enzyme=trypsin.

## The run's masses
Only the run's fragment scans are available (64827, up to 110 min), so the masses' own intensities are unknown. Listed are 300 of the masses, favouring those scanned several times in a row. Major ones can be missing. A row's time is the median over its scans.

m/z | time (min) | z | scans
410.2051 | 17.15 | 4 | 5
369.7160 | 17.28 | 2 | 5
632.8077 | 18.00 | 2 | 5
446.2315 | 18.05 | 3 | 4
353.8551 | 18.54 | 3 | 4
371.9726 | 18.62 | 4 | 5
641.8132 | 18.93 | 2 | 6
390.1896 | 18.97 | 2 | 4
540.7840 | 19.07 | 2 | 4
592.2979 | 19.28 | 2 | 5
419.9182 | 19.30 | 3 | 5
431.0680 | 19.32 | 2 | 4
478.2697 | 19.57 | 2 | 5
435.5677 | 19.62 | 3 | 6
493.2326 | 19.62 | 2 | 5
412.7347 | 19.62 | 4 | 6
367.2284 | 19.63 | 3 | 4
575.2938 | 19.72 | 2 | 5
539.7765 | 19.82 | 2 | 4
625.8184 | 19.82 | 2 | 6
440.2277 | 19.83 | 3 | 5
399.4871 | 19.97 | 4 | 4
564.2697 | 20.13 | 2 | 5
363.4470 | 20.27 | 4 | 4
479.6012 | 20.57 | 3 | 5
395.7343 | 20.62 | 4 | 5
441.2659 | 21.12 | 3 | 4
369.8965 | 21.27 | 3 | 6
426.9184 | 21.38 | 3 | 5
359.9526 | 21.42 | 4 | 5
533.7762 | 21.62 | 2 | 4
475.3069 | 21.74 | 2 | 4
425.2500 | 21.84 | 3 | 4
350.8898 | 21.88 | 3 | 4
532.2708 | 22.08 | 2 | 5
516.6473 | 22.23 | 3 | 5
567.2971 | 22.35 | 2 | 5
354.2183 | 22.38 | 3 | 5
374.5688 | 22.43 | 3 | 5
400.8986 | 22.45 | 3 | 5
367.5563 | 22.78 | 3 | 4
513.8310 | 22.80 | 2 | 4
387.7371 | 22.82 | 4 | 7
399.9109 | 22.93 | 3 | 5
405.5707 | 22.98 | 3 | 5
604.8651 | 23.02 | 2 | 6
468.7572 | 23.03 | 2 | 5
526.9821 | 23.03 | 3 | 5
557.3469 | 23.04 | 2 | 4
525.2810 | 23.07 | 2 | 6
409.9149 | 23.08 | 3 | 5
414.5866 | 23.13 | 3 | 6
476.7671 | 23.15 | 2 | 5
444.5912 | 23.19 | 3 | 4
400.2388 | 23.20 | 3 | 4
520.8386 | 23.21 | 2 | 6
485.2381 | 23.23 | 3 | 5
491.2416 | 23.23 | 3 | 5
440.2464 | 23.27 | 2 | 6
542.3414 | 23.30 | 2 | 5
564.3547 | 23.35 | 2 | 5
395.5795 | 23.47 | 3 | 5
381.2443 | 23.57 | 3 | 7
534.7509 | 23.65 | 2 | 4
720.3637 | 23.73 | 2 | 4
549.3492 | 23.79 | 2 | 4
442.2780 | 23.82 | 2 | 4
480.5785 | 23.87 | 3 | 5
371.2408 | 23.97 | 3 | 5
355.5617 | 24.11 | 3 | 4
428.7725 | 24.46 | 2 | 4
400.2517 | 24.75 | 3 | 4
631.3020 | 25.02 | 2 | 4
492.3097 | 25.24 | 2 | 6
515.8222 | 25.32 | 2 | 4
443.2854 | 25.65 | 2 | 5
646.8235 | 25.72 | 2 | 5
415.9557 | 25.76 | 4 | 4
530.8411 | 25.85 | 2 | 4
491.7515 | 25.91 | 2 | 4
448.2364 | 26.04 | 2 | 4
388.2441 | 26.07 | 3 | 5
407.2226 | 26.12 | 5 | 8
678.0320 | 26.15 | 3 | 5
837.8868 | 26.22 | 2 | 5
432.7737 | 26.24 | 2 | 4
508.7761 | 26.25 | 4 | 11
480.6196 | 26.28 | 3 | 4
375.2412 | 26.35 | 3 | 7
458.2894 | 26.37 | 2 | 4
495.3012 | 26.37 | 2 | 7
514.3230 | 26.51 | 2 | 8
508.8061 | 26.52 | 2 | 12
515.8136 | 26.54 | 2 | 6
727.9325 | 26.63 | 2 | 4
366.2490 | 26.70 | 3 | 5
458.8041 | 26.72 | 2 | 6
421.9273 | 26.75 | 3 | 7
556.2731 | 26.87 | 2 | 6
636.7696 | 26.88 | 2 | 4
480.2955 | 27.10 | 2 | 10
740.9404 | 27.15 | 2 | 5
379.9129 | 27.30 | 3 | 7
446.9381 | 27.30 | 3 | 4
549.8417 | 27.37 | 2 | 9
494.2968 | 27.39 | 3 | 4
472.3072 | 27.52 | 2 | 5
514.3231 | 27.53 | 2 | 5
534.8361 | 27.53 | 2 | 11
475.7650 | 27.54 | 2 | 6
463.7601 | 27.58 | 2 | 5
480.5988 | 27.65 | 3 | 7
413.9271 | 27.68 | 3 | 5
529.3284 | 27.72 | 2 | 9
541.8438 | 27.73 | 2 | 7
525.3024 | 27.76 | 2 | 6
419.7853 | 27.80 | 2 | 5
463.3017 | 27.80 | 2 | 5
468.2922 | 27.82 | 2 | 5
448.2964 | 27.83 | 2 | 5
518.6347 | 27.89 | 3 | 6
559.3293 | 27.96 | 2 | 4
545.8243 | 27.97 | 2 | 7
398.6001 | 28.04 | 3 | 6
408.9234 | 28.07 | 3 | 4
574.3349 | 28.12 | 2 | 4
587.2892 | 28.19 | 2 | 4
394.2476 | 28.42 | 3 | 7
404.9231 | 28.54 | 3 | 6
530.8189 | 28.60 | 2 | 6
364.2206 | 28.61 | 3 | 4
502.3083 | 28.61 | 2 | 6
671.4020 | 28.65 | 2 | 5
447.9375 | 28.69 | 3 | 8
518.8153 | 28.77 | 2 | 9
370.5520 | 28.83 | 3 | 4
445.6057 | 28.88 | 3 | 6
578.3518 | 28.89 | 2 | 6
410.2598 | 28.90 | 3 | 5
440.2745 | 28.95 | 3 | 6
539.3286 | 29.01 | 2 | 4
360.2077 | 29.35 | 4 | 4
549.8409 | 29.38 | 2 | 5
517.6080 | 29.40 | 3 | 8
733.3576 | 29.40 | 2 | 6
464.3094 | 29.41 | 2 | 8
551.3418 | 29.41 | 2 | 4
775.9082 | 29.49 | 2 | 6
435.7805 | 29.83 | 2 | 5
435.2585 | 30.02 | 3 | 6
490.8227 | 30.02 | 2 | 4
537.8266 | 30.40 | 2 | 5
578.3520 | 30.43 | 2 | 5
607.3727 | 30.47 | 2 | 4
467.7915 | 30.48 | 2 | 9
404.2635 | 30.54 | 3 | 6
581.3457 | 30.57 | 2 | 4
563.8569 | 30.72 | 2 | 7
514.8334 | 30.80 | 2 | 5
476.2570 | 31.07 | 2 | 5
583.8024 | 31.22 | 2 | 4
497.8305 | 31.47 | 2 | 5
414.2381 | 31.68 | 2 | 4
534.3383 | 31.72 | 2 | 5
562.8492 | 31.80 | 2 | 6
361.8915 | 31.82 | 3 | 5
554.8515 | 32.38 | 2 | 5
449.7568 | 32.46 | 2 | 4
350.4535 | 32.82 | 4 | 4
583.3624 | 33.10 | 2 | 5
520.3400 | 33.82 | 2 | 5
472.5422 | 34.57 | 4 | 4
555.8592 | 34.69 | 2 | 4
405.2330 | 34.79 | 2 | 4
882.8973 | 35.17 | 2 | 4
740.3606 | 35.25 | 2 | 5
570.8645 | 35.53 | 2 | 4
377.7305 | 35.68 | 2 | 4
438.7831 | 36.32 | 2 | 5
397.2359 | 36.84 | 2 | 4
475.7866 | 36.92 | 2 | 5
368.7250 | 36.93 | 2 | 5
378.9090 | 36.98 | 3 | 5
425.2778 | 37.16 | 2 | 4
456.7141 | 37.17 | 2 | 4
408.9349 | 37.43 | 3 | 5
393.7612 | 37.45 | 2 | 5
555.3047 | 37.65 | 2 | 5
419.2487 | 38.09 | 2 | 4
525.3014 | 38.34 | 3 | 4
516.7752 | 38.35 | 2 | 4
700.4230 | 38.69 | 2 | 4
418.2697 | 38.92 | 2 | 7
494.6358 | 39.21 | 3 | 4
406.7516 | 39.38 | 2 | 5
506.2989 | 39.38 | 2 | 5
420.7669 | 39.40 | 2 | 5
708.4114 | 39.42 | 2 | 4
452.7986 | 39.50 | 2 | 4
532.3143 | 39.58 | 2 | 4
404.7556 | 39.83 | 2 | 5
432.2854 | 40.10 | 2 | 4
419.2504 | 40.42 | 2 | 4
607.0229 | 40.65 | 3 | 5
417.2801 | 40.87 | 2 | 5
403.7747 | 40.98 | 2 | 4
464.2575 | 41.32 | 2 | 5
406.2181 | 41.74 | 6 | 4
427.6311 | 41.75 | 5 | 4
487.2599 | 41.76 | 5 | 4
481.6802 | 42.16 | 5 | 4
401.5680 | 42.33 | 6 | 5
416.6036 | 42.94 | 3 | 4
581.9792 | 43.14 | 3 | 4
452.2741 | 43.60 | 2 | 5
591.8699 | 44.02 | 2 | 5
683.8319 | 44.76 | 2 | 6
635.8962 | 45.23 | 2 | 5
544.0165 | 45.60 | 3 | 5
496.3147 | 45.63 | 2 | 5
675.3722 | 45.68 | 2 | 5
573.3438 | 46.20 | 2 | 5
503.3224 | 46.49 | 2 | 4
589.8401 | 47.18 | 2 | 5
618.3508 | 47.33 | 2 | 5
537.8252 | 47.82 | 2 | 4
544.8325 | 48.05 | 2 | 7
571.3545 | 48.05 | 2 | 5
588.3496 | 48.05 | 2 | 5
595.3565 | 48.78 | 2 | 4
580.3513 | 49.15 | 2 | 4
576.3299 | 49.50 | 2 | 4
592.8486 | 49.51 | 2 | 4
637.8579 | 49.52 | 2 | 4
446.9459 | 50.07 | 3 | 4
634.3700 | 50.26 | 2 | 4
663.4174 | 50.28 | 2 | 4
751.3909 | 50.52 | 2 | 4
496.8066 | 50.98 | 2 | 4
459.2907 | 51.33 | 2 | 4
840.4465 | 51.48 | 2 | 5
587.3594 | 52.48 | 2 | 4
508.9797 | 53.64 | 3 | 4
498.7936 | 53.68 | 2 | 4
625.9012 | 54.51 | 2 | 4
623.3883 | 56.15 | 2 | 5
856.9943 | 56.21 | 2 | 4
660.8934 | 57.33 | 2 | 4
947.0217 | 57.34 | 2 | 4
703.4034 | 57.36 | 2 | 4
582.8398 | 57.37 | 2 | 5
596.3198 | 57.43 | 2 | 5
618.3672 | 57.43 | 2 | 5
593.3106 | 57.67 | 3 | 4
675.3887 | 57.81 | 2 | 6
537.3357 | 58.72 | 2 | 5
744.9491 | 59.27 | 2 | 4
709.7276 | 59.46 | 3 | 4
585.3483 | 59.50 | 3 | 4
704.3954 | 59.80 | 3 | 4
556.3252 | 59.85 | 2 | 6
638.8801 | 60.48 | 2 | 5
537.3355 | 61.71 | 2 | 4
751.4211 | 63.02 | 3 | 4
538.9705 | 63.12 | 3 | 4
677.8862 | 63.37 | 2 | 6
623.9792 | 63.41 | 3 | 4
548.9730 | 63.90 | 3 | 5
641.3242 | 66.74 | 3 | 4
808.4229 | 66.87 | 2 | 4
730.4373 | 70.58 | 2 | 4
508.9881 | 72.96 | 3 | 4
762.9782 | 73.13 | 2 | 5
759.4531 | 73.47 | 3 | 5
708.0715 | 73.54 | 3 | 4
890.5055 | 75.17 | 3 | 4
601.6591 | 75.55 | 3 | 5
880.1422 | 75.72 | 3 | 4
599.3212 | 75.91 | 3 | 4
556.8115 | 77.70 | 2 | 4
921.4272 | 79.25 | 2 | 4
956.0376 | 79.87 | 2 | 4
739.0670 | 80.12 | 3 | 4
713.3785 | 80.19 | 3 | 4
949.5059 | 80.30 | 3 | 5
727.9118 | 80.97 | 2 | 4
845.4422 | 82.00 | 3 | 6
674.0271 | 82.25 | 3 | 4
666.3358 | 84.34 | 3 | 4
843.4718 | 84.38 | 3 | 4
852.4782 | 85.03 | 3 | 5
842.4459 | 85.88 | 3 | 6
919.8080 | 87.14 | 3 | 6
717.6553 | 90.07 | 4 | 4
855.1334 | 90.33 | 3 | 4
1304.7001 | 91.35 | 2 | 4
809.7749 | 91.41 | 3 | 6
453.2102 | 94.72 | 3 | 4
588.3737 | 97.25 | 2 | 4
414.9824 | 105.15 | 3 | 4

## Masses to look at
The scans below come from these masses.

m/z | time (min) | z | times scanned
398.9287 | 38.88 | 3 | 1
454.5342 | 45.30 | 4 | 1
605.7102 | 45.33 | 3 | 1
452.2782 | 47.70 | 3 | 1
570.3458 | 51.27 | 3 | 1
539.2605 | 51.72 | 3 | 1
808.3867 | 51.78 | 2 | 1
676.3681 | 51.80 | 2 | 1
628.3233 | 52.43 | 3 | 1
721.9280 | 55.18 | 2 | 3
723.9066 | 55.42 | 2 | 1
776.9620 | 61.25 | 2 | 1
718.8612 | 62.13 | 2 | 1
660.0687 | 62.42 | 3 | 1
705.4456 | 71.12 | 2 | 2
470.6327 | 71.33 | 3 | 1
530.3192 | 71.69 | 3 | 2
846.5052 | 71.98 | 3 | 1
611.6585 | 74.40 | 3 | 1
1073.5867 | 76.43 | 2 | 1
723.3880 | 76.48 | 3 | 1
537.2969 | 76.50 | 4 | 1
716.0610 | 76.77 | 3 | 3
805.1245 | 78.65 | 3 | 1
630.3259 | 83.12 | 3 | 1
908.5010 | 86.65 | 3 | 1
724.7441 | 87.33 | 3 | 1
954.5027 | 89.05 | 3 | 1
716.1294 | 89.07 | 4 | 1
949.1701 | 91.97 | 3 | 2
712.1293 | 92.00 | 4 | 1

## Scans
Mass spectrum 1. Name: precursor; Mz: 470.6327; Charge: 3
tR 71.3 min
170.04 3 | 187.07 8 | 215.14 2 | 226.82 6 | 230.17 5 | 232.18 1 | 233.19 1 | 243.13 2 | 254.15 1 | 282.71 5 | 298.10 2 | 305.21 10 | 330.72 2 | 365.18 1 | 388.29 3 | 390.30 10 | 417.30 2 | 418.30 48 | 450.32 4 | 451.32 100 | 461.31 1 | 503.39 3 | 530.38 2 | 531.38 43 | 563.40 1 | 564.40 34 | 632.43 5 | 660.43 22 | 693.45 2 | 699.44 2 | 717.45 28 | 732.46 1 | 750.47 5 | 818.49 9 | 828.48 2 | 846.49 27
Possible peptides:
1. (tmtpro)-LLEGELK(tmtpro) (99%)
Identified fragments: 451.32 [y(1)], 418.30 [b(1)], 531.38 [b(2)], 564.40 [y(2)], 717.45 [b(4)], 846.49 [b(5)], 660.43 [b(3)], 305.21 [tag ion], 390.30 [a(1)], 818.49 [a(5)], 187.07 [internal EG], 750.47 [y(4)], 282.71 [y(2)++], 632.43 [a(3)], 503.39 [a(2)], 693.45 [y(3)], 243.13 [internal LE], 828.48 [b(5)-H2O], 699.44 [b(4)-H2O], 215.14 [internal LE-CO], 732.46 [y(4)-H2O]

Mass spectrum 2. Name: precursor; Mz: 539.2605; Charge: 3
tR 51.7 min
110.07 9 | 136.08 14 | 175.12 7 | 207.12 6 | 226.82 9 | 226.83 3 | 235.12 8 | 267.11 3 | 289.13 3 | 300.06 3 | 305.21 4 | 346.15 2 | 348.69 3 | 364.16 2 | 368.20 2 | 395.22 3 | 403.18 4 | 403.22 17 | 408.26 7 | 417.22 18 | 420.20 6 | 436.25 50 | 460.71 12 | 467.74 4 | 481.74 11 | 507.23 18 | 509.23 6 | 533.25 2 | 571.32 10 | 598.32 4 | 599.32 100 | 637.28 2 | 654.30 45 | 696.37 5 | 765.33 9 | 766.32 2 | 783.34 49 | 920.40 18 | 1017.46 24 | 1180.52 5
Possible peptides:
1. (tmtpro)-MYPHEFSGGMR (99%)
Identified fragments: 599.32 [b(2)], 436.25 [b(1)], 783.34 [y(7)], 654.30 [y(6)], 1017.46 [y(9)], 920.40 [y(8)], 507.23 [y(5)], 417.22 [b(4)++], 136.08 [Y immonium], 460.71 [y(8)++], 481.74 [b(5)++], 571.32 [a(2)], 110.07 [H immonium], 765.33 [y(7)-H2O], 235.12 [internal PH], 175.12 [y(1)], 408.26 [a(1)], 420.20 [y(4)], 509.23 [y(9)++], 207.12 [internal PH-CO], 1180.52 [y(10)], 696.37 [b(3)], 403.18 [y(4)-NH3], 305.21 [tag ion], 289.13 [y(2)-NH3], 267.11 [internal HE], 637.28 [y(6)-NH3], 346.15 [y(3)-NH3], 364.16 [internal PHE], 533.25 [p-H2O+++], 766.32 [y(7)-NH3]

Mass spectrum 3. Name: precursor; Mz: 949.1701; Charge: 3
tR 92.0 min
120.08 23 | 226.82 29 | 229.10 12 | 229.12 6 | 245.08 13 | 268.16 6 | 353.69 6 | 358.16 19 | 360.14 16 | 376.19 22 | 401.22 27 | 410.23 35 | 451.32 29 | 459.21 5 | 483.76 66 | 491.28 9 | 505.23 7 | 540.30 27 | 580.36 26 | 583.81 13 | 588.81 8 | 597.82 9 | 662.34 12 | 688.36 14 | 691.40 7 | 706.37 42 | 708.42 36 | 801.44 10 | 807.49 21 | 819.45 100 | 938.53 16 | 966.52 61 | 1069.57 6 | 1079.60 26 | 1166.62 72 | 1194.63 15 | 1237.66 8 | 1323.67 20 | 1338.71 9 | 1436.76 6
Possible peptides:
1. (tmtpro)-ADGGTLFLDELATAPMMVQEK(tmtpro) (99%)
Identified fragments: 819.45 [b(6)], 1166.62 [y(7)], 966.52 [b(7)], 706.37 [b(5)], 708.42 [y(3)], 451.32 [y(1)], 1079.60 [b(8)], 580.36 [y(2)], 120.08 [F immonium], 376.19 [internal FLD], 807.49 [y(4)], 1323.67 [b(10)], 358.16 [internal LDE], 938.53 [y(5)], 360.14 [internal PMM], 1194.63 [b(9)], 688.36 [b(5)-H2O], 245.08 [internal DE], 583.81 [y(7)++], 229.10 [internal PM], 801.44 [b(6)-H2O], 491.28 [b(2)], 1338.71 [y(9)], 1237.66 [y(8)], 691.40 [y(3)-NH3], 505.23 [internal FLDE], 1069.57 [y(6)], 229.12 [internal LD], 1436.76 [b(11)], 459.21 [internal PMMV]

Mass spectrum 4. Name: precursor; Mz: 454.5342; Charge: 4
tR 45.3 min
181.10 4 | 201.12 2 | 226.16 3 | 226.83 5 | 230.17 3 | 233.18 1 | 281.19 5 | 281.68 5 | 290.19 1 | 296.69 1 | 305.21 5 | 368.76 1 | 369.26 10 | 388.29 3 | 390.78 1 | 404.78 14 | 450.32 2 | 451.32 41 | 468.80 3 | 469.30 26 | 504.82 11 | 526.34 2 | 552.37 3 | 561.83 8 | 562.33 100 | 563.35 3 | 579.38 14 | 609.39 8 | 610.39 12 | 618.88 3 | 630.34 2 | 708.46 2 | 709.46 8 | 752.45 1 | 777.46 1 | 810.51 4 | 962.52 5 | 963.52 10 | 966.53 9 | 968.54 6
Possible peptides:
1. (tmtpro)-K(tmtpro)AEADIQK(tmtpro) (99%)
Identified fragments: 562.33 [b(5)++], 451.32 [y(1)], 469.30 [b(3)++], 579.38 [y(2)], 404.78 [b(2)++], 504.82 [b(4)++], 369.26 [b(1)++], 305.21 [tag ion], 281.68 [y(2)-NH3++], 618.88 [b(6)++], 226.16 [y(1)++], 290.19 [y(2)++]

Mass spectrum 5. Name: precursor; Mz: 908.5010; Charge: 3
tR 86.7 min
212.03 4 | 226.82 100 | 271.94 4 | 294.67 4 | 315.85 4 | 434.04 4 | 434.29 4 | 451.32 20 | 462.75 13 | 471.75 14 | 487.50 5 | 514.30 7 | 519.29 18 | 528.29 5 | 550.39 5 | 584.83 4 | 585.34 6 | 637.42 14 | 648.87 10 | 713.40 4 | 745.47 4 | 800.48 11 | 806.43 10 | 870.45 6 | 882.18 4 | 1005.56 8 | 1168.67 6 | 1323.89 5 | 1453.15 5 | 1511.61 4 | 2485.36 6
Possible peptides:
1. (tmtpro)-QGHIDSLIQQADEALYSVK(tmtpro) (99%)
Identified fragments: 451.32 [y(1)], 519.29 [b(7)-H2O++], 471.75 [b(6)++], 637.42 [y(3)], 462.75 [b(6)-H2O++], 800.48 [y(4)], 648.87 [b(9)++], 1168.67 [b(8)], 870.45 [b(13)++], 550.39 [y(2)], 528.29 [b(7)++], 584.83 [b(8)++], 434.29 [y(1)-NH3]

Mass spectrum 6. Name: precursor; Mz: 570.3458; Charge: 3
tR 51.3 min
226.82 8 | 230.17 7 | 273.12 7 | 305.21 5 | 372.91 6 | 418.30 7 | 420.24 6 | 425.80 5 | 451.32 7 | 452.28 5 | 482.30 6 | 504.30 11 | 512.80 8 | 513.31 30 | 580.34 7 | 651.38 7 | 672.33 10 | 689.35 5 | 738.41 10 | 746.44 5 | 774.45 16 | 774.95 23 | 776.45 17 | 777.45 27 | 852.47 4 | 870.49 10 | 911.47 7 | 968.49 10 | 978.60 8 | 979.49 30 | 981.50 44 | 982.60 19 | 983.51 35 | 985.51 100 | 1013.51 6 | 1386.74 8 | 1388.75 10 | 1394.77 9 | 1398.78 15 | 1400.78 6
Possible peptides:
1. (tmtpro)-LQAELNK(tmtpro)ER (90%)
Identified fragments: 418.30 [b(1)], 482.30 [y(5)++], 305.21 [tag ion], 746.44 [b(4)]

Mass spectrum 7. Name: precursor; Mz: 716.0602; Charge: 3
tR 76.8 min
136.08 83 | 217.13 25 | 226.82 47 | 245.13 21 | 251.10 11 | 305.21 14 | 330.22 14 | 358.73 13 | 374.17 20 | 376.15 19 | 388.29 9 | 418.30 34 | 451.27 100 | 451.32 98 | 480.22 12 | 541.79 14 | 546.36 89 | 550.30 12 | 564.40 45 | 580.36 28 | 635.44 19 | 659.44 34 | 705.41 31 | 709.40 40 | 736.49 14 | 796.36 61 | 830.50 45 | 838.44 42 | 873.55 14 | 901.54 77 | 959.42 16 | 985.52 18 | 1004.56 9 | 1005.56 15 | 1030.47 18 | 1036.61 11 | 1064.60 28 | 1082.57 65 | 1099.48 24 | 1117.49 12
Possible peptides:
1. (tmtpro)-IQIGNAYPFEEEK(tmtpro) (99%)
Identified fragments: 451.32 [y(1)], 546.36 [b(2)], 136.08 [Y immonium], 901.54 [b(6)], 1082.57 [y(6)], 830.50 [b(5)], 838.44 [y(4)], 709.40 [y(3)], 418.30 [b(1)], 659.44 [b(3)], 1064.60 [b(7)], 580.36 [y(2)], 217.13 [internal PF-CO], 245.13 [internal PF], 374.17 [internal PFE], 985.52 [y(5)], 541.79 [y(6)++], 873.55 [a(6)], 305.21 [tag ion], 1036.61 [a(7)]
Likely co-fragmented peptide: (tmtpro)-NMMDYASYETALK(tmtpro) (3+, m/z 715.70): 550.30 [b(2)], 564.40 [y(2)], 635.44 [y(3)], 736.49 [y(4)], 796.36 [b(4)], 959.42 [b(5)], 1030.47 [b(6)], 1117.49 [b(7)]

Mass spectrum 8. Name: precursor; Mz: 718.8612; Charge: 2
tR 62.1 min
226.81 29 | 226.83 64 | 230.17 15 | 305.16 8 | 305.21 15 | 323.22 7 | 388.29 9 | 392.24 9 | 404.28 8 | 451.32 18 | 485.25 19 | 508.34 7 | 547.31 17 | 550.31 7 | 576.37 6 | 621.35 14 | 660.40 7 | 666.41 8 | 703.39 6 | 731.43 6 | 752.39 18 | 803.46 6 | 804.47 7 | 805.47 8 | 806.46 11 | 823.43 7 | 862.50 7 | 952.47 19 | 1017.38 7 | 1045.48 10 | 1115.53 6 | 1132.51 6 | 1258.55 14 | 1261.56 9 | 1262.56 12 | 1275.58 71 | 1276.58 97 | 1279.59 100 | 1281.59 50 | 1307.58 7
Possible peptides:
1. (tmtpro)-SGTAMAEYFR (99%)
Identified fragments: 952.47 [b(7)], 485.25 [y(3)], 752.39 [b(5)], 305.21 [tag ion], 621.35 [b(4)], 1045.48 [y(9)], 392.24 [b(1)], 305.16 [y(2)-NH3], 823.43 [b(6)], 550.31 [b(3)], 1115.53 [b(8)]

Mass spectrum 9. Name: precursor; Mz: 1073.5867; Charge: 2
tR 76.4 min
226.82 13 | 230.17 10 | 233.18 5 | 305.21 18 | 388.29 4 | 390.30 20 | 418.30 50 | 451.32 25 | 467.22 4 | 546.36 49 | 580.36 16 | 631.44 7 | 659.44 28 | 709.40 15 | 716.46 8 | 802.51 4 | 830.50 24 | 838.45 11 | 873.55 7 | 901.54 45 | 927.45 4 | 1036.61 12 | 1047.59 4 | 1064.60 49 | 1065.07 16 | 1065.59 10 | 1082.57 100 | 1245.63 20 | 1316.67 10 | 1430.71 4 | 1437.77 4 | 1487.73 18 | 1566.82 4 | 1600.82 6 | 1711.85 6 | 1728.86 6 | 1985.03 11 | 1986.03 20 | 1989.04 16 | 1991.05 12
The same neutral mass as scan 7, at another charge and at about the same time. Recurring here: that scan's b(5), b(6), b(7), y(1), y(2), y(3), y(4) and y(6).
Possible peptides:
1. (tmtpro)-IQIGNAYPFEEEK(tmtpro) (99%)
Identified fragments: 1082.57 [y(6)], 418.30 [b(1)], 1064.60 [b(7)], 546.36 [b(2)], 901.54 [b(6)], 659.44 [b(3)], 451.32 [y(1)], 830.50 [b(5)], 1245.63 [y(7)], 390.30 [a(1)], 305.21 [tag ion], 1487.73 [y(10)], 1065.07 [p-NH3++], 580.36 [y(2)], 709.40 [y(3)], 1036.61 [a(7)], 838.45 [y(4)], 1316.67 [y(8)], 716.46 [b(4)], 631.44 [a(3)], 873.55 [a(6)], 1728.86 [y(12)], 1711.85 [y(12)-NH3], 1600.82 [y(11)], 1047.59 [b(7)-NH3], 1430.71 [y(9)], 802.51 [a(5)], 1437.77 [b(10)], 1566.82 [b(11)]

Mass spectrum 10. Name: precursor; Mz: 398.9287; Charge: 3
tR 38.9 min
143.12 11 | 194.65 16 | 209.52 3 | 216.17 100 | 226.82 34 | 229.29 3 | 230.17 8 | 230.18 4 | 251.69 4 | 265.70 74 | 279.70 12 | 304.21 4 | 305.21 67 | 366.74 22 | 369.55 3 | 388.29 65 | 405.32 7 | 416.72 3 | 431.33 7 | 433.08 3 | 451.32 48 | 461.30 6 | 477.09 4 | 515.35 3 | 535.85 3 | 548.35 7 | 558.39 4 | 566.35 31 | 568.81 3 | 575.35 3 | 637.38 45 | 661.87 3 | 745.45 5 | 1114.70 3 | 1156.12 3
Possible peptides: unknown

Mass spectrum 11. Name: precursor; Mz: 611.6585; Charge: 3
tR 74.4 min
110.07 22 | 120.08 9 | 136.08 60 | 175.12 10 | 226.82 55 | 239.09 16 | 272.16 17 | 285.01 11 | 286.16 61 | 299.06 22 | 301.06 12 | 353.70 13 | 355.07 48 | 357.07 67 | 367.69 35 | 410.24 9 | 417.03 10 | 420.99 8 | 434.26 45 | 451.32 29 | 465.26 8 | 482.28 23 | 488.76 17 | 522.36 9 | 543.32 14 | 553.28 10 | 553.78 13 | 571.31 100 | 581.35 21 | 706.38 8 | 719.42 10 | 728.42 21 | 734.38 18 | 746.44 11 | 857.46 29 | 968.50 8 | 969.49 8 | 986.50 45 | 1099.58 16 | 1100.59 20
Possible peptides:
1. (tmtpro)-EHYIEEFVGHLR (99%)
Identified fragments: 571.31 [b(2)], 286.16 [b(2)++], 136.08 [Y immonium], 986.50 [y(8)], 434.26 [b(1)], 367.69 [b(3)++], 857.46 [y(7)], 482.28 [y(4)], 110.07 [H immonium], 581.35 [y(5)], 728.42 [y(6)], 1100.59 [y(9) iso1], 734.38 [b(3)], 488.76 [b(5)++], 1099.58 [y(9)], 543.32 [a(2)], 553.78 [b(6)++ iso1], 553.28 [b(6)++], 175.12 [y(1)], 120.08 [F immonium], 968.50 [y(8)-H2O], 465.26 [y(4)-NH3], 706.38 [a(3)]

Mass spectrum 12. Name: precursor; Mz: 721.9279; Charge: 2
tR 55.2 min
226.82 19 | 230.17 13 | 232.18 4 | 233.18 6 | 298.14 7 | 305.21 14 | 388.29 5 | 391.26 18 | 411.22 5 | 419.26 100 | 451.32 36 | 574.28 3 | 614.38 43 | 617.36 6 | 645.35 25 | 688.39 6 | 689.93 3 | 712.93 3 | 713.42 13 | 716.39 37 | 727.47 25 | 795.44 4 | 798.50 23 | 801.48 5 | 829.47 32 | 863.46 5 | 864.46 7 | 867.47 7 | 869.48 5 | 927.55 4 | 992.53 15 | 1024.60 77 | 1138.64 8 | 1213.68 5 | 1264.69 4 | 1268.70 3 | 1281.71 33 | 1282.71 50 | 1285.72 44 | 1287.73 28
Possible peptides:
1. (tmtpro)-NPEALYK(tmtpro) (99%)
Identified fragments: 419.26 [b(1)], 1024.60 [y(6)], 614.38 [y(2)], 716.39 [b(4)], 451.32 [y(1)], 829.47 [b(5)], 727.47 [y(3)], 645.35 [b(3)], 798.50 [y(4)], 391.26 [a(1)], 992.53 [b(6)], 305.21 [tag ion], 713.42 [p-NH3++], 298.14 [internal PEA], 688.39 [a(4)], 617.36 [a(3)], 801.48 [a(5)], 411.22 [internal PEAL], 927.55 [y(5)], 574.28 [internal PEALY], 712.93 [p-H2O++]

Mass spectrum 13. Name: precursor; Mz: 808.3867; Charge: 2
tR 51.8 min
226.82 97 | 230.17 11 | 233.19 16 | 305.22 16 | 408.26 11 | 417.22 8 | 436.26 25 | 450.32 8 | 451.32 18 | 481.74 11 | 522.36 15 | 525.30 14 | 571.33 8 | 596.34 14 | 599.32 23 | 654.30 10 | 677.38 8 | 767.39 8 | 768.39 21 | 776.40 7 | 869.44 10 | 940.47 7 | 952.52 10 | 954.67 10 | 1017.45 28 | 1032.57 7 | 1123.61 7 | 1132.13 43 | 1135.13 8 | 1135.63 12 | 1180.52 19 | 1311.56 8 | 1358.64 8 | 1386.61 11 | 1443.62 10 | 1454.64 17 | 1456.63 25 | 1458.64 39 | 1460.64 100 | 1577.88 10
Same neutral mass as scan 2, in a different charge state and at about the same time. Shared peaks include scan 2's b(1), b(2), b(5)++, y(6), y(9) and y(10).
Possible peptides:
1. (tmtpro)-MYPHEFSGGMR (90%)
Identified fragments: 1017.45 [y(9)], 436.26 [b(1)], 599.32 [b(2)], 1180.52 [y(10)], 305.22 [tag ion], 408.26 [a(1)], 481.74 [b(5)++], 654.30 [y(6)], 571.33 [a(2)]
Likely co-fragmented peptide: (tmtpro)-GYAGDTATTSEIK(tmtpro)AK(tmtpro) (3+, m/z 809.13): 451.32 [y(1)], 522.36 [y(2)], 525.30 [b(2)], 596.34 [b(3)], 768.39 [b(5)], 869.44 [b(6)], 940.47 [b(7)], 1358.64 [b(11)]

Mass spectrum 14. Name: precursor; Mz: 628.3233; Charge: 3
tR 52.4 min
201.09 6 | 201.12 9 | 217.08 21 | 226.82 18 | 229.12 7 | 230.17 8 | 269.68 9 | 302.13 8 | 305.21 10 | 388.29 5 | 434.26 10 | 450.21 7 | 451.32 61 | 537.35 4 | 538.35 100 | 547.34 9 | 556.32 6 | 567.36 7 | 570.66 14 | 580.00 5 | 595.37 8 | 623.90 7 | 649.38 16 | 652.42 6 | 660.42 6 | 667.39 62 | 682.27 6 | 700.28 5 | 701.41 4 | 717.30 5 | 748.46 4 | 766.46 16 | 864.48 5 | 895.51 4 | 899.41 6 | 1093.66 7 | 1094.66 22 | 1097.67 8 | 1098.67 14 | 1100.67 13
Possible peptides:
1. SELDNGTVTAEVESK(tmtpro) (99%)
Identified fragments: 538.35 [y(2)], 667.39 [y(3)], 451.32 [y(1)], 217.08 [b(2)], 649.38 [y(3)-H2O], 766.46 [y(4)], 305.21 [tag ion], 201.12 [internal TV], 269.68 [y(2)++], 302.13 [internal TAE], 229.12 [internal LD], 201.09 [internal AE], 899.41 [b(9)-H2O], 700.28 [b(7)-NH3], 717.30 [b(7)], 895.51 [y(5)], 748.46 [y(4)-H2O]

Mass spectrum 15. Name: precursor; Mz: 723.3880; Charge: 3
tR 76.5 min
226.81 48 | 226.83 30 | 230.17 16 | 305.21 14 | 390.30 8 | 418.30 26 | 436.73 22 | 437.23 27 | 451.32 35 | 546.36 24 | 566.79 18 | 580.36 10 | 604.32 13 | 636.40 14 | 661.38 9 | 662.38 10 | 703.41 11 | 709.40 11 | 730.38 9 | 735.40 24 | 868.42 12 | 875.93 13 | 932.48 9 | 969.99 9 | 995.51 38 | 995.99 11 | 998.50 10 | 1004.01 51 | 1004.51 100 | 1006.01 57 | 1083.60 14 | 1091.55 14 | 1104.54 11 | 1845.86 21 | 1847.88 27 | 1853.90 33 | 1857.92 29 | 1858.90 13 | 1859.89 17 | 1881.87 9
Relative to scan 9, the neutral mass is about 21.98 Da heavier. The peaks in common include that scan's b(1), b(2), y(1), y(2) and y(3). Shifted by that mass: that scan's y(6) to 1104.54.
Possible peptides:
1. (tmtpro)-IQIGNAYPFEEEK(tmtpro) with a sodium ion in place of a proton (+21.982 Da); the site is not settled (90%)
Identified fragments: 451.32 [y(1)], 418.30 [b(1)], 546.36 [b(2)], 305.21 [tag ion], 875.93 [y(12)++], 1104.54 [y(6)], 709.40 [y(3)], 580.36 [y(2)], 390.30 [a(1)]

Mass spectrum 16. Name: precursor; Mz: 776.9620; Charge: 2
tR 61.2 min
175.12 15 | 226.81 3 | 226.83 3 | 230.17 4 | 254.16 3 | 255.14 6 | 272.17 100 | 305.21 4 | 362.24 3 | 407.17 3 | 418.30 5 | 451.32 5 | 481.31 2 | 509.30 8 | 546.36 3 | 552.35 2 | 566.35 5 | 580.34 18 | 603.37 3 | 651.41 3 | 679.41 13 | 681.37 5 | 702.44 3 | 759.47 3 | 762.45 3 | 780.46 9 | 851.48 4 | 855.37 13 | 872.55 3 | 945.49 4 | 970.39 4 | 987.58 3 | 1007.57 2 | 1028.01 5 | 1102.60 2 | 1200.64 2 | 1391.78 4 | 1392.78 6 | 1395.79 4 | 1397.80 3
Possible peptides:
1. (tmtpro)-LQGVGIN(deam)DK(tmtpro) (99%)
Identified fragments: 566.35 [y(2)], 418.30 [b(1)], 451.32 [y(1)], 681.37 [y(3)], 851.48 [y(5)], 305.21 [tag ion], 702.44 [b(4)], 546.36 [b(2)], 759.47 [b(5)], 872.55 [b(6)], 987.58 [b(7)], 603.37 [b(3)], 1102.60 [b(8)], 1007.57 [y(7)]

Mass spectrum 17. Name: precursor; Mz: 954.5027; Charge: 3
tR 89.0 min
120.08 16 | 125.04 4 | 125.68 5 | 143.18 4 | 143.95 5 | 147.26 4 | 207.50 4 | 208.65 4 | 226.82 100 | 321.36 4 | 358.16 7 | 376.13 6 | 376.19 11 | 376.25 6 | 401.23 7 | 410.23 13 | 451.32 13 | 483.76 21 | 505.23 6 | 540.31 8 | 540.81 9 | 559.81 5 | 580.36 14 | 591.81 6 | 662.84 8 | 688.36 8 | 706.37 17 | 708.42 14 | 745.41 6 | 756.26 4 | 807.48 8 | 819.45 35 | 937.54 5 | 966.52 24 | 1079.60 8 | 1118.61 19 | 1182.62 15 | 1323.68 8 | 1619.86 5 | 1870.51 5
Compared with scan 3, this peptide measures about 16.00 Da heavier. Recurring here: scan 3's b(6), b(7), b(8), b(10), y(1), y(2), y(3) and y(4). Shifted by that mass, divided by the ion's charge: that scan's y(7) to 1182.62, y(7)++ to 591.81.
Possible peptides:
1. (tmtpro)-ADGGTLFLDELATAPMM(ox)VQEK(tmtpro) (55%)
2. (tmtpro)-ADGGTLFLDELATAPM(ox)MVQEK(tmtpro) (40%)
The fragments leave the site open.
Identified fragments (first sequence): 819.45 [b(6)], 966.52 [b(7)], 1118.61 [y(7)-CH4SO], 706.37 [b(5)], 120.08 [F immonium], 1182.62 [y(7)], 708.42 [y(3)], 580.36 [y(2)], 451.32 [y(1)], 376.19 [internal FLD], 1323.68 [b(10)], 1079.60 [b(8)], 688.36 [b(5)-H2O], 807.48 [y(4)], 358.16 [internal LDE], 376.25 [b(1)], 591.81 [y(7)++], 505.23 [internal FLDE], 376.13 [internal PMM(ox)], 559.81 [y(7)-CH4SO++]

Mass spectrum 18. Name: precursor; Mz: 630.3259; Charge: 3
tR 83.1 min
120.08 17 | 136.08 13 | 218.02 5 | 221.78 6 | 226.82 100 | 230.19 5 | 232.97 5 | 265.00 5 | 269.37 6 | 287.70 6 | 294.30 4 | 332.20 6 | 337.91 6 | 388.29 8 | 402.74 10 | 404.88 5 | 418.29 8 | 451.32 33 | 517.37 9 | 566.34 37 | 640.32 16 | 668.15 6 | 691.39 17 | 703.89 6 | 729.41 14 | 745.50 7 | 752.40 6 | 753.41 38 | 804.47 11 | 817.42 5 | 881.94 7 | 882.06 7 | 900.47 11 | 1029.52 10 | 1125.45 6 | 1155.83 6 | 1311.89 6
Possible peptides:
1. (tmtpro)-YGN(deam)LFEMYDK(tmtpro) (95%)
Identified fragments: 753.41 [b(4)], 566.34 [y(2)], 451.32 [y(1)], 120.08 [F immonium], 640.32 [b(3)], 729.41 [y(3)], 136.08 [Y immonium], 900.47 [b(5)], 1029.52 [b(6)]

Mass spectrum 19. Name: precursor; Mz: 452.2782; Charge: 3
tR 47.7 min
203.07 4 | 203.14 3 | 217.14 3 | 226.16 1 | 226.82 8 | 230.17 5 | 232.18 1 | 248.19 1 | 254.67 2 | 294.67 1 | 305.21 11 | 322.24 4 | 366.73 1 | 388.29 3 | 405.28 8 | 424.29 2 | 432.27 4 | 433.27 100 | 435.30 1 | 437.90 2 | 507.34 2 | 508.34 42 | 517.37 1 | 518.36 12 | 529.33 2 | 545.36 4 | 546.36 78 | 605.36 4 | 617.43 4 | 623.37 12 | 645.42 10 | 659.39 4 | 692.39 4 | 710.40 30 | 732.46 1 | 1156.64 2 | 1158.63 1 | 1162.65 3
Possible peptides:
1. (tmtpro)-QLVSDGK(tmtpro) (99%)
Identified fragments: 433.27 [b(1)], 546.36 [b(2)], 508.34 [y(2)], 710.40 [y(4)], 623.37 [y(3)], 518.36 [a(2)], 305.21 [tag ion], 645.42 [b(3)], 405.28 [a(1)], 203.07 [internal SD], 692.39 [y(4)-H2O], 605.36 [y(3)-H2O], 617.43 [a(3)], 529.33 [b(2)-NH3], 254.67 [y(2)++], 226.16 [y(1)++], 732.46 [b(4)]

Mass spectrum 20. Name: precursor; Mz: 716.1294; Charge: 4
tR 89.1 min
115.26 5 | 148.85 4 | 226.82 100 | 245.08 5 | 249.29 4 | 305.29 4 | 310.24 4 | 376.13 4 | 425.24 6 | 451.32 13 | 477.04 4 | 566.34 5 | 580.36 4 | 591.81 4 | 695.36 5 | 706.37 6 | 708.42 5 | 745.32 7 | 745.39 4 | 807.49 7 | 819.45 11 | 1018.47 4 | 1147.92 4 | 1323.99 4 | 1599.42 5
Possible peptides:
1. (tmtpro)-ADGGTLFLDELATAPMM(ox)VQEK(tmtpro) (50%)
2. (tmtpro)-ADGGTLFLDELATAPM(ox)MVQEK(tmtpro) (40%)
The fragments leave the site open.
Identified fragments (first sequence): 451.32 [y(1)], 819.45 [b(6)], 807.49 [y(4)], 706.37 [b(5)], 708.42 [y(3)], 591.81 [y(7)++], 580.36 [y(2)], 376.13 [internal PMM(ox)]

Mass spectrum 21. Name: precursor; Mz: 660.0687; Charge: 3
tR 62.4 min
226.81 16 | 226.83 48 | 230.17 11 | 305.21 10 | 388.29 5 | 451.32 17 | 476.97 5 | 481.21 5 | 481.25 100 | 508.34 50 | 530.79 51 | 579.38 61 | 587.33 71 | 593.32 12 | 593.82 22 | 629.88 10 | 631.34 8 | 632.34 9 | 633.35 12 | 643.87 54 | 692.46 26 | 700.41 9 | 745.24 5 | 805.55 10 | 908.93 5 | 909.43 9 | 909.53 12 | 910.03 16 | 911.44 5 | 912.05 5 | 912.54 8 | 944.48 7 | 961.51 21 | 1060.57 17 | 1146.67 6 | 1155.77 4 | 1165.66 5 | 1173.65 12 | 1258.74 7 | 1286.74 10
Possible peptides:
1. (tmtpro)-RAQEGDVILIAGK(tmtpro) (99%)
Identified fragments: 481.25 [b(6)++], 587.33 [b(8)++], 579.38 [y(3)], 643.87 [b(9)++], 530.79 [b(7)++], 508.34 [y(2)], 692.46 [y(4)], 961.51 [b(6)], 1060.57 [b(7)], 451.32 [y(1)], 1173.65 [b(8)], 1286.74 [b(9)], 805.55 [y(5)], 305.21 [tag ion], 700.41 [b(10)++], 944.48 [b(6)-NH3], 1258.74 [a(9)]

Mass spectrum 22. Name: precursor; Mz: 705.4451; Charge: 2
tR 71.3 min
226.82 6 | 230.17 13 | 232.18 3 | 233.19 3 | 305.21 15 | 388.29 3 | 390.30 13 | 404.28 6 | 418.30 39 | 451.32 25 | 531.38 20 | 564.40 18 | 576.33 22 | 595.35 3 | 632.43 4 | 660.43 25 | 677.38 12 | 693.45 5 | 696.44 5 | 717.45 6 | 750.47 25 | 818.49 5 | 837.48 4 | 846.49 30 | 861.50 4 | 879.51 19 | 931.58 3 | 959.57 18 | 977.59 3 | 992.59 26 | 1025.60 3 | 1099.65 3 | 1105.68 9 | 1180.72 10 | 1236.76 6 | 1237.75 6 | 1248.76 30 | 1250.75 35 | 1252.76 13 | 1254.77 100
Same neutral mass as scan 1, at another charge and at about the same time. The peaks in common include scan 1's b(2), b(3), b(4), b(5), y(1), y(2), y(3) and y(4).
Possible peptides:
1. (tmtpro)-LLEGELK(tmtpro) (99%)
Identified fragments: 418.30 [b(1)], 846.49 [b(5)], 992.59 [y(6)], 660.43 [b(3)], 750.47 [y(4)], 451.32 [y(1)], 531.38 [b(2)], 879.51 [y(5)], 564.40 [y(2)], 959.57 [b(6)], 305.21 [tag ion], 390.30 [a(1)], 717.45 [b(4)], 693.45 [y(3)], 818.49 [a(5)], 696.44 [p-H2O++], 861.50 [y(5)-H2O], 632.43 [a(3)], 931.58 [a(6)]

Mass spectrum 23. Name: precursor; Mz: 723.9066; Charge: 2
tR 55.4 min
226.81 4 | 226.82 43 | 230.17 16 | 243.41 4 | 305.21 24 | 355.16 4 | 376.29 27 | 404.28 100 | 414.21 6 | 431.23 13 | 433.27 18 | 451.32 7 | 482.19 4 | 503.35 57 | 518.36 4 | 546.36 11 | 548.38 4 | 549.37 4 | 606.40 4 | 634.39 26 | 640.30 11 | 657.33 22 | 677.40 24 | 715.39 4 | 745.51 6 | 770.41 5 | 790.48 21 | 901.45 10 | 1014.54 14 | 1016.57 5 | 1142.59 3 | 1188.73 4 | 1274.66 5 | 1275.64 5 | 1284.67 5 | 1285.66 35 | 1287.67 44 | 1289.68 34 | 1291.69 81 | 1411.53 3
Possible peptides:
1. (tmtpro)-QLMIPEQQR (99%)
Identified fragments: 677.40 [b(3)], 305.21 [tag ion], 657.33 [y(5)], 790.48 [b(4)], 433.27 [b(1)], 1014.54 [y(8)], 431.23 [y(3)], 546.36 [b(2)], 640.30 [y(5)-NH3], 901.45 [y(7)], 414.21 [y(3)-NH3], 770.41 [y(6)], 1016.57 [b(6)], 715.39 [p-NH3++], 518.36 [a(2)], 355.16 [internal PEQ]

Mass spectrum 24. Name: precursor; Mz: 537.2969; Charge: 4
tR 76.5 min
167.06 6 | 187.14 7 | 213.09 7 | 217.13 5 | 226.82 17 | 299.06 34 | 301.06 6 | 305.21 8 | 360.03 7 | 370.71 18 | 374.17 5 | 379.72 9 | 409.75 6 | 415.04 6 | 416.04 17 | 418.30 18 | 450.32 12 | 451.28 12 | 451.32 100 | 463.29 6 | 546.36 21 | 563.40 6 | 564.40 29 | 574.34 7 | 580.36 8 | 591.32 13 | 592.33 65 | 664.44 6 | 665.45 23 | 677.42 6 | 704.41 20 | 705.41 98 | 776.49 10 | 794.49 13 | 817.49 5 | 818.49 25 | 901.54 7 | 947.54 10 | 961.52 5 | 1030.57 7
Same neutral mass as scan 7, in a different charge state and at about the same time. The peaks in common include that scan's b(1), b(2), b(6), y(1) and y(2).
Possible peptides:
1. (tmtpro)-IQIGNAYPFEEEK(tmtpro) (90%)
Identified fragments: 451.32 [y(1)], 546.36 [b(2)], 418.30 [b(1)], 305.21 [tag ion], 580.36 [y(2)], 901.54 [b(6)], 374.17 [internal PFE]
Likely co-fragmented peptide: (tmtpro)-SAELLETLK(tmtpro) (3+, m/z 538.00): 463.29 [b(2)], 564.40 [y(2)], 592.33 [b(3)], 665.45 [y(3)], 705.41 [b(4)], 794.49 [y(4)], 818.49 [b(5)], 947.54 [b(6)]

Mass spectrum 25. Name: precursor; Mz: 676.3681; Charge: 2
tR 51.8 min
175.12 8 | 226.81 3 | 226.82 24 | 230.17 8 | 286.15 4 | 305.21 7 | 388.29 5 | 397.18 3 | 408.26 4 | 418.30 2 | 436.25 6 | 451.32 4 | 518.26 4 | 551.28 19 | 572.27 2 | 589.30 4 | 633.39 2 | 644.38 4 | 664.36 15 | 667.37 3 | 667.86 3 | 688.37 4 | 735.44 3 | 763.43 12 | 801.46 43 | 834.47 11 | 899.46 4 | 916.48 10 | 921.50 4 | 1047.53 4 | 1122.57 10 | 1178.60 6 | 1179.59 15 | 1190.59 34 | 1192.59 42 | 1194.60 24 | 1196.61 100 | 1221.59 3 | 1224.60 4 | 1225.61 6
Possible peptides:
1. (tmtpro)-MDLVASQQR (99%)
Identified fragments: 801.46 [y(7)], 551.28 [b(2)], 664.36 [b(3)], 763.43 [b(4)], 834.47 [b(5)], 916.48 [y(8)], 175.12 [y(1)], 305.21 [tag ion], 436.25 [b(1)], 921.50 [b(6)], 518.26 [y(4)], 286.15 [y(2)-NH3], 589.30 [y(5)], 899.46 [y(8)-NH3], 688.37 [y(6)], 408.26 [a(1)], 667.86 [p-NH3++], 735.44 [a(4)], 572.27 [y(5)-NH3]

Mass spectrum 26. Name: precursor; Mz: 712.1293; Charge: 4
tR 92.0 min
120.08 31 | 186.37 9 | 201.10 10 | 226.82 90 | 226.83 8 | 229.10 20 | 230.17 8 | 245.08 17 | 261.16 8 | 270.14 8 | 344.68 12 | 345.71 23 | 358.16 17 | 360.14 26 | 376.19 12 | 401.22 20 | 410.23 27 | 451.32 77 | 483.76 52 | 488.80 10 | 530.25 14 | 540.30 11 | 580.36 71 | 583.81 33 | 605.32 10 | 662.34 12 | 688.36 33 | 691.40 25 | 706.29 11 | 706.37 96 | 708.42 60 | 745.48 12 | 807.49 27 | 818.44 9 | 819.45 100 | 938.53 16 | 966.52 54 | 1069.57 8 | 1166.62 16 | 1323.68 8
Same neutral mass as scan 3, at another charge and at about the same time. Recurring here: that scan's y(1), y(2), y(3), y(4), y(5), y(6), y(7) and y(7)++.
Possible peptides:
1. (tmtpro)-ADGGTLFLDELATAPMMVQEK(tmtpro) (99%)
Identified fragments: 819.45 [b(6)], 706.37 [b(5)], 451.32 [y(1)], 580.36 [y(2)], 708.42 [y(3)], 966.52 [b(7)], 688.36 [b(5)-H2O], 583.81 [y(7)++], 120.08 [F immonium], 807.49 [y(4)], 360.14 [internal PMM], 691.40 [y(3)-NH3], 345.71 [y(3)-H2O++], 229.10 [internal PM], 358.16 [internal LDE], 245.08 [internal DE], 938.53 [y(5)], 1166.62 [y(7)], 376.19 [internal FLD], 201.10 [internal PM-CO], 605.32 [b(4)], 1323.68 [b(10)], 1069.57 [y(6)], 261.16 [internal LF], 270.14 [internal TAP]

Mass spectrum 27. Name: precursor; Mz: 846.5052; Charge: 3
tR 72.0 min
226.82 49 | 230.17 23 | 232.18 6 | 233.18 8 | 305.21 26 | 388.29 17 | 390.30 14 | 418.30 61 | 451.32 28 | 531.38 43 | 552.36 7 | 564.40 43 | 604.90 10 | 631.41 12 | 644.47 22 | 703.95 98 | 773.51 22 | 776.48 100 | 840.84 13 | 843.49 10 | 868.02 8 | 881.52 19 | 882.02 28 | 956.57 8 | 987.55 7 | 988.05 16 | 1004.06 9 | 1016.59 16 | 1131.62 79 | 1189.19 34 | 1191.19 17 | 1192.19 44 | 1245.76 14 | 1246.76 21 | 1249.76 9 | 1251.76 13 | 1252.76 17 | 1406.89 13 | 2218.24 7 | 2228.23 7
Possible peptides:
1. (tmtpro)-LILENEDPTK(tmtpro)PDLK(tmtpro) (99%)
Identified fragments: 776.48 [y(4)], 703.95 [y(7)++], 1131.62 [b(7)], 418.30 [b(1)], 531.38 [b(2)], 564.40 [y(2)], 882.02 [b(10)++ iso1], 451.32 [y(1)], 305.21 [tag ion], 644.47 [b(3)], 773.51 [b(4)], 881.52 [b(10)++], 988.05 [b(12)++ iso1], 1016.59 [b(6)], 390.30 [a(1)], 1406.89 [y(7)], 840.84 [p-NH3+++], 631.41 [internal PTK(tmtpro)], 604.90 [y(5)++], 843.49 [internal PTK(tmtpro)PD], 1004.06 [y(12)++], 956.57 [internal PTK(tmtpro)PDL], 987.55 [b(12)++]

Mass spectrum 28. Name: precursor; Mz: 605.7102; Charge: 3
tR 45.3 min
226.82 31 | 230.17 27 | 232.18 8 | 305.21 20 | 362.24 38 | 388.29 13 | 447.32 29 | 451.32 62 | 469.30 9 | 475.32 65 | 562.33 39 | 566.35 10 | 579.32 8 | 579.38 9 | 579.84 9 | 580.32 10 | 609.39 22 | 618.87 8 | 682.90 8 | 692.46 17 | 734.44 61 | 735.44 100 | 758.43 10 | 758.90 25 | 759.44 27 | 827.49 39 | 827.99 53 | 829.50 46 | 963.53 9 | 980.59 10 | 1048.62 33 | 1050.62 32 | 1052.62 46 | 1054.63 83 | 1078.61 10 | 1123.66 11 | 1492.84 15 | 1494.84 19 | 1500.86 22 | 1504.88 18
The same neutral mass as scan 4, at another charge and at about the same time. Recurring here: that scan's b(3)++, b(5)++, b(6)++, y(1) and y(2).
Possible peptides:
1. (tmtpro)-K(tmtpro)AEADIQK(tmtpro) (99%)
Identified fragments: 451.32 [y(1)], 562.33 [b(5)++], 305.21 [tag ion], 692.46 [y(3)], 1123.66 [b(5)], 1078.61 [y(7)], 579.38 [y(2)], 469.30 [b(3)++], 618.87 [b(6)++], 682.90 [b(7)++]

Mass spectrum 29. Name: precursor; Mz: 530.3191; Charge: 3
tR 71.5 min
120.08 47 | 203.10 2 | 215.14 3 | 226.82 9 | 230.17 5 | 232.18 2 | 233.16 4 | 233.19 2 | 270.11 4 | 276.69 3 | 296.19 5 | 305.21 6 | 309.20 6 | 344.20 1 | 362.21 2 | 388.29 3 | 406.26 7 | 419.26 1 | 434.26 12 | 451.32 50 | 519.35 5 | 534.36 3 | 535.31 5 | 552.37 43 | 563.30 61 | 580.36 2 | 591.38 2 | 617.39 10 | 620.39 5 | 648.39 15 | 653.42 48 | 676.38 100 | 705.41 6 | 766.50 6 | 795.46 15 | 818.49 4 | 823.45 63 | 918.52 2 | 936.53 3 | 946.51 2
Possible peptides:
1. (tmtpro)-EELFITTK(tmtpro) (99%)
Identified fragments: 676.38 [b(3)], 823.45 [b(4)], 563.30 [b(2)], 451.32 [y(1)], 653.42 [y(3)], 120.08 [F immonium], 552.37 [y(2)], 648.39 [a(3)], 795.46 [a(4)], 434.26 [b(1)], 406.26 [a(1)], 305.21 [tag ion], 766.50 [y(4)], 535.31 [a(2)], 936.53 [b(5)], 215.14 [internal IT], 534.36 [y(2)-H2O], 276.69 [y(2)++], 362.21 [internal FIT], 203.10 [internal TT], 918.52 [b(5)-H2O], 344.20 [internal FIT-H2O]

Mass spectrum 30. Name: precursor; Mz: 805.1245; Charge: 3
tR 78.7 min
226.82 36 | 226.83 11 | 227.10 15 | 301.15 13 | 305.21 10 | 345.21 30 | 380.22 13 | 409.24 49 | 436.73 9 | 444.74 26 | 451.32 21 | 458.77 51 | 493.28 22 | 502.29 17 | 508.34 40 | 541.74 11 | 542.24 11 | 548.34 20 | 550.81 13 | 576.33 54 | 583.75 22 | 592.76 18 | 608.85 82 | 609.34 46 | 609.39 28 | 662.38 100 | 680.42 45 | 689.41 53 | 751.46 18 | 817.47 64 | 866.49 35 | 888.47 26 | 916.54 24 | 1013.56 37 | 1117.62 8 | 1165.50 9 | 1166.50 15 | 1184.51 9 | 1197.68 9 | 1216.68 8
Possible peptides:
1. (tmtpro)-EAAIQVSNVAIFN(deam)AATGK(tmtpro) (99%)
Identified fragments: 817.47 [b(5)], 576.33 [b(3)], 689.41 [b(4)], 680.42 [y(4)], 508.34 [y(2)], 1013.56 [y(7)], 866.49 [y(6)], 609.39 [y(3)], 916.54 [b(6)], 451.32 [y(1)], 548.34 [a(3)], 751.46 [y(5)], 301.15 [internal VSN], 305.21 [tag ion], 1197.68 [y(9)], 1216.68 [b(9)], 1117.62 [b(8)]

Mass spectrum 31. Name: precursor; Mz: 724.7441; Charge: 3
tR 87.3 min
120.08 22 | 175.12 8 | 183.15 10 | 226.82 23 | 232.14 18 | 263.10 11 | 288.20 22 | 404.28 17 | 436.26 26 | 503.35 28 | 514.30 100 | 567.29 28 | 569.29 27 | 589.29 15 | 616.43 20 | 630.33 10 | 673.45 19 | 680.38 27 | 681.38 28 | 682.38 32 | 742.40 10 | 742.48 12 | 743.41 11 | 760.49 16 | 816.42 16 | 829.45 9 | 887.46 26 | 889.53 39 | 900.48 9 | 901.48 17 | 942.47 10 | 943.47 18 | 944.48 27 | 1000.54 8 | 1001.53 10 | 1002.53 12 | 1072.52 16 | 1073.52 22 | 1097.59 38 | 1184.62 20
Possible peptides:
1. (tmtpro)-VVLGSEVSPIANIIEDGR (99%)
Identified fragments: 889.53 [b(6)], 1097.59 [y(10)], 503.35 [b(2)], 887.46 [y(8)], 1184.62 [y(11)], 616.43 [b(3)], 673.45 [b(4)], 232.14 [y(2)], 404.28 [b(1)], 760.49 [b(5)], 816.42 [y(7)], 589.29 [y(5)], 742.48 [b(5)-H2O], 1000.54 [y(9)], 175.12 [y(1)]
Likely co-fragmented peptide: (tmtpro)-MMLFDEPTSALDPELR (3+, m/z 723.70): 288.20 [y(2)], 514.30 [y(4)], 567.29 [b(2)], 680.38 [b(3)], 742.40 [y(6)], 900.48 [y(8)], 942.47 [b(5)], 1001.53 [y(9)]

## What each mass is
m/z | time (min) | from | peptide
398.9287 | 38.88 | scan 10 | unlabelled
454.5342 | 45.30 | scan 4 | (tmtpro)-K(tmtpro)AEADIQK(tmtpro)
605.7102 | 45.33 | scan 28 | (tmtpro)-K(tmtpro)AEADIQK(tmtpro)
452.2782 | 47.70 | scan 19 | (tmtpro)-QLVSDGK(tmtpro)
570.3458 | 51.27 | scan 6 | (tmtpro)-LQAELNK(tmtpro)ER
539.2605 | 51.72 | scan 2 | (tmtpro)-MYPHEFSGGMR
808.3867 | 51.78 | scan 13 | (tmtpro)-MYPHEFSGGMR
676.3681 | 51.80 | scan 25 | (tmtpro)-MDLVASQQR
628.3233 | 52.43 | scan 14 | SELDNGTVTAEVESK(tmtpro)
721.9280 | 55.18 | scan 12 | (tmtpro)-NPEALYK(tmtpro)
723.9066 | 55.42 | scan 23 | (tmtpro)-QLMIPEQQR
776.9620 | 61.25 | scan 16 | (tmtpro)-LQGVGIN(deam)DK(tmtpro)
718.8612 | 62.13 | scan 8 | (tmtpro)-SGTAMAEYFR
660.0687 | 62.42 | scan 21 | (tmtpro)-RAQEGDVILIAGK(tmtpro)
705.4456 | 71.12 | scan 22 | (tmtpro)-LLEGELK(tmtpro)
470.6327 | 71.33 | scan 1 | (tmtpro)-LLEGELK(tmtpro)
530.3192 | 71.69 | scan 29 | (tmtpro)-EELFITTK(tmtpro)
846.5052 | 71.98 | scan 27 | (tmtpro)-LILENEDPTK(tmtpro)PDLK(tmtpro)
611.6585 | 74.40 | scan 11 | (tmtpro)-EHYIEEFVGHLR
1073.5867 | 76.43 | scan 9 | (tmtpro)-IQIGNAYPFEEEK(tmtpro)
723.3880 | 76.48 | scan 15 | (tmtpro)-IQIGNAYPFEEEK(tmtpro) and a sodium ion in place of a proton (+21.982 Da), position not fixed by the fragments
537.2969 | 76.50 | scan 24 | (tmtpro)-IQIGNAYPFEEEK(tmtpro)
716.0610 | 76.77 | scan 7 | (tmtpro)-IQIGNAYPFEEEK(tmtpro)
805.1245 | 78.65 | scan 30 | (tmtpro)-EAAIQVSNVAIFN(deam)AATGK(tmtpro)
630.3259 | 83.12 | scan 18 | (tmtpro)-YGN(deam)LFEMYDK(tmtpro)
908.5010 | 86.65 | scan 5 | (tmtpro)-QGHIDSLIQQADEALYSVK(tmtpro)
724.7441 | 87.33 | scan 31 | (tmtpro)-VVLGSEVSPIANIIEDGR
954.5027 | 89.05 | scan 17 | (tmtpro)-ADGGTLFLDELATAPMM(ox)VQEK(tmtpro) (site uncertain)
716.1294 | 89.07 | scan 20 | (tmtpro)-ADGGTLFLDELATAPMM(ox)VQEK(tmtpro) (site uncertain)
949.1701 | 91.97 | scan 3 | (tmtpro)-ADGGTLFLDELATAPMMVQEK(tmtpro)
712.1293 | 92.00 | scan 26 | (tmtpro)-ADGGTLFLDELATAPMMVQEK(tmtpro)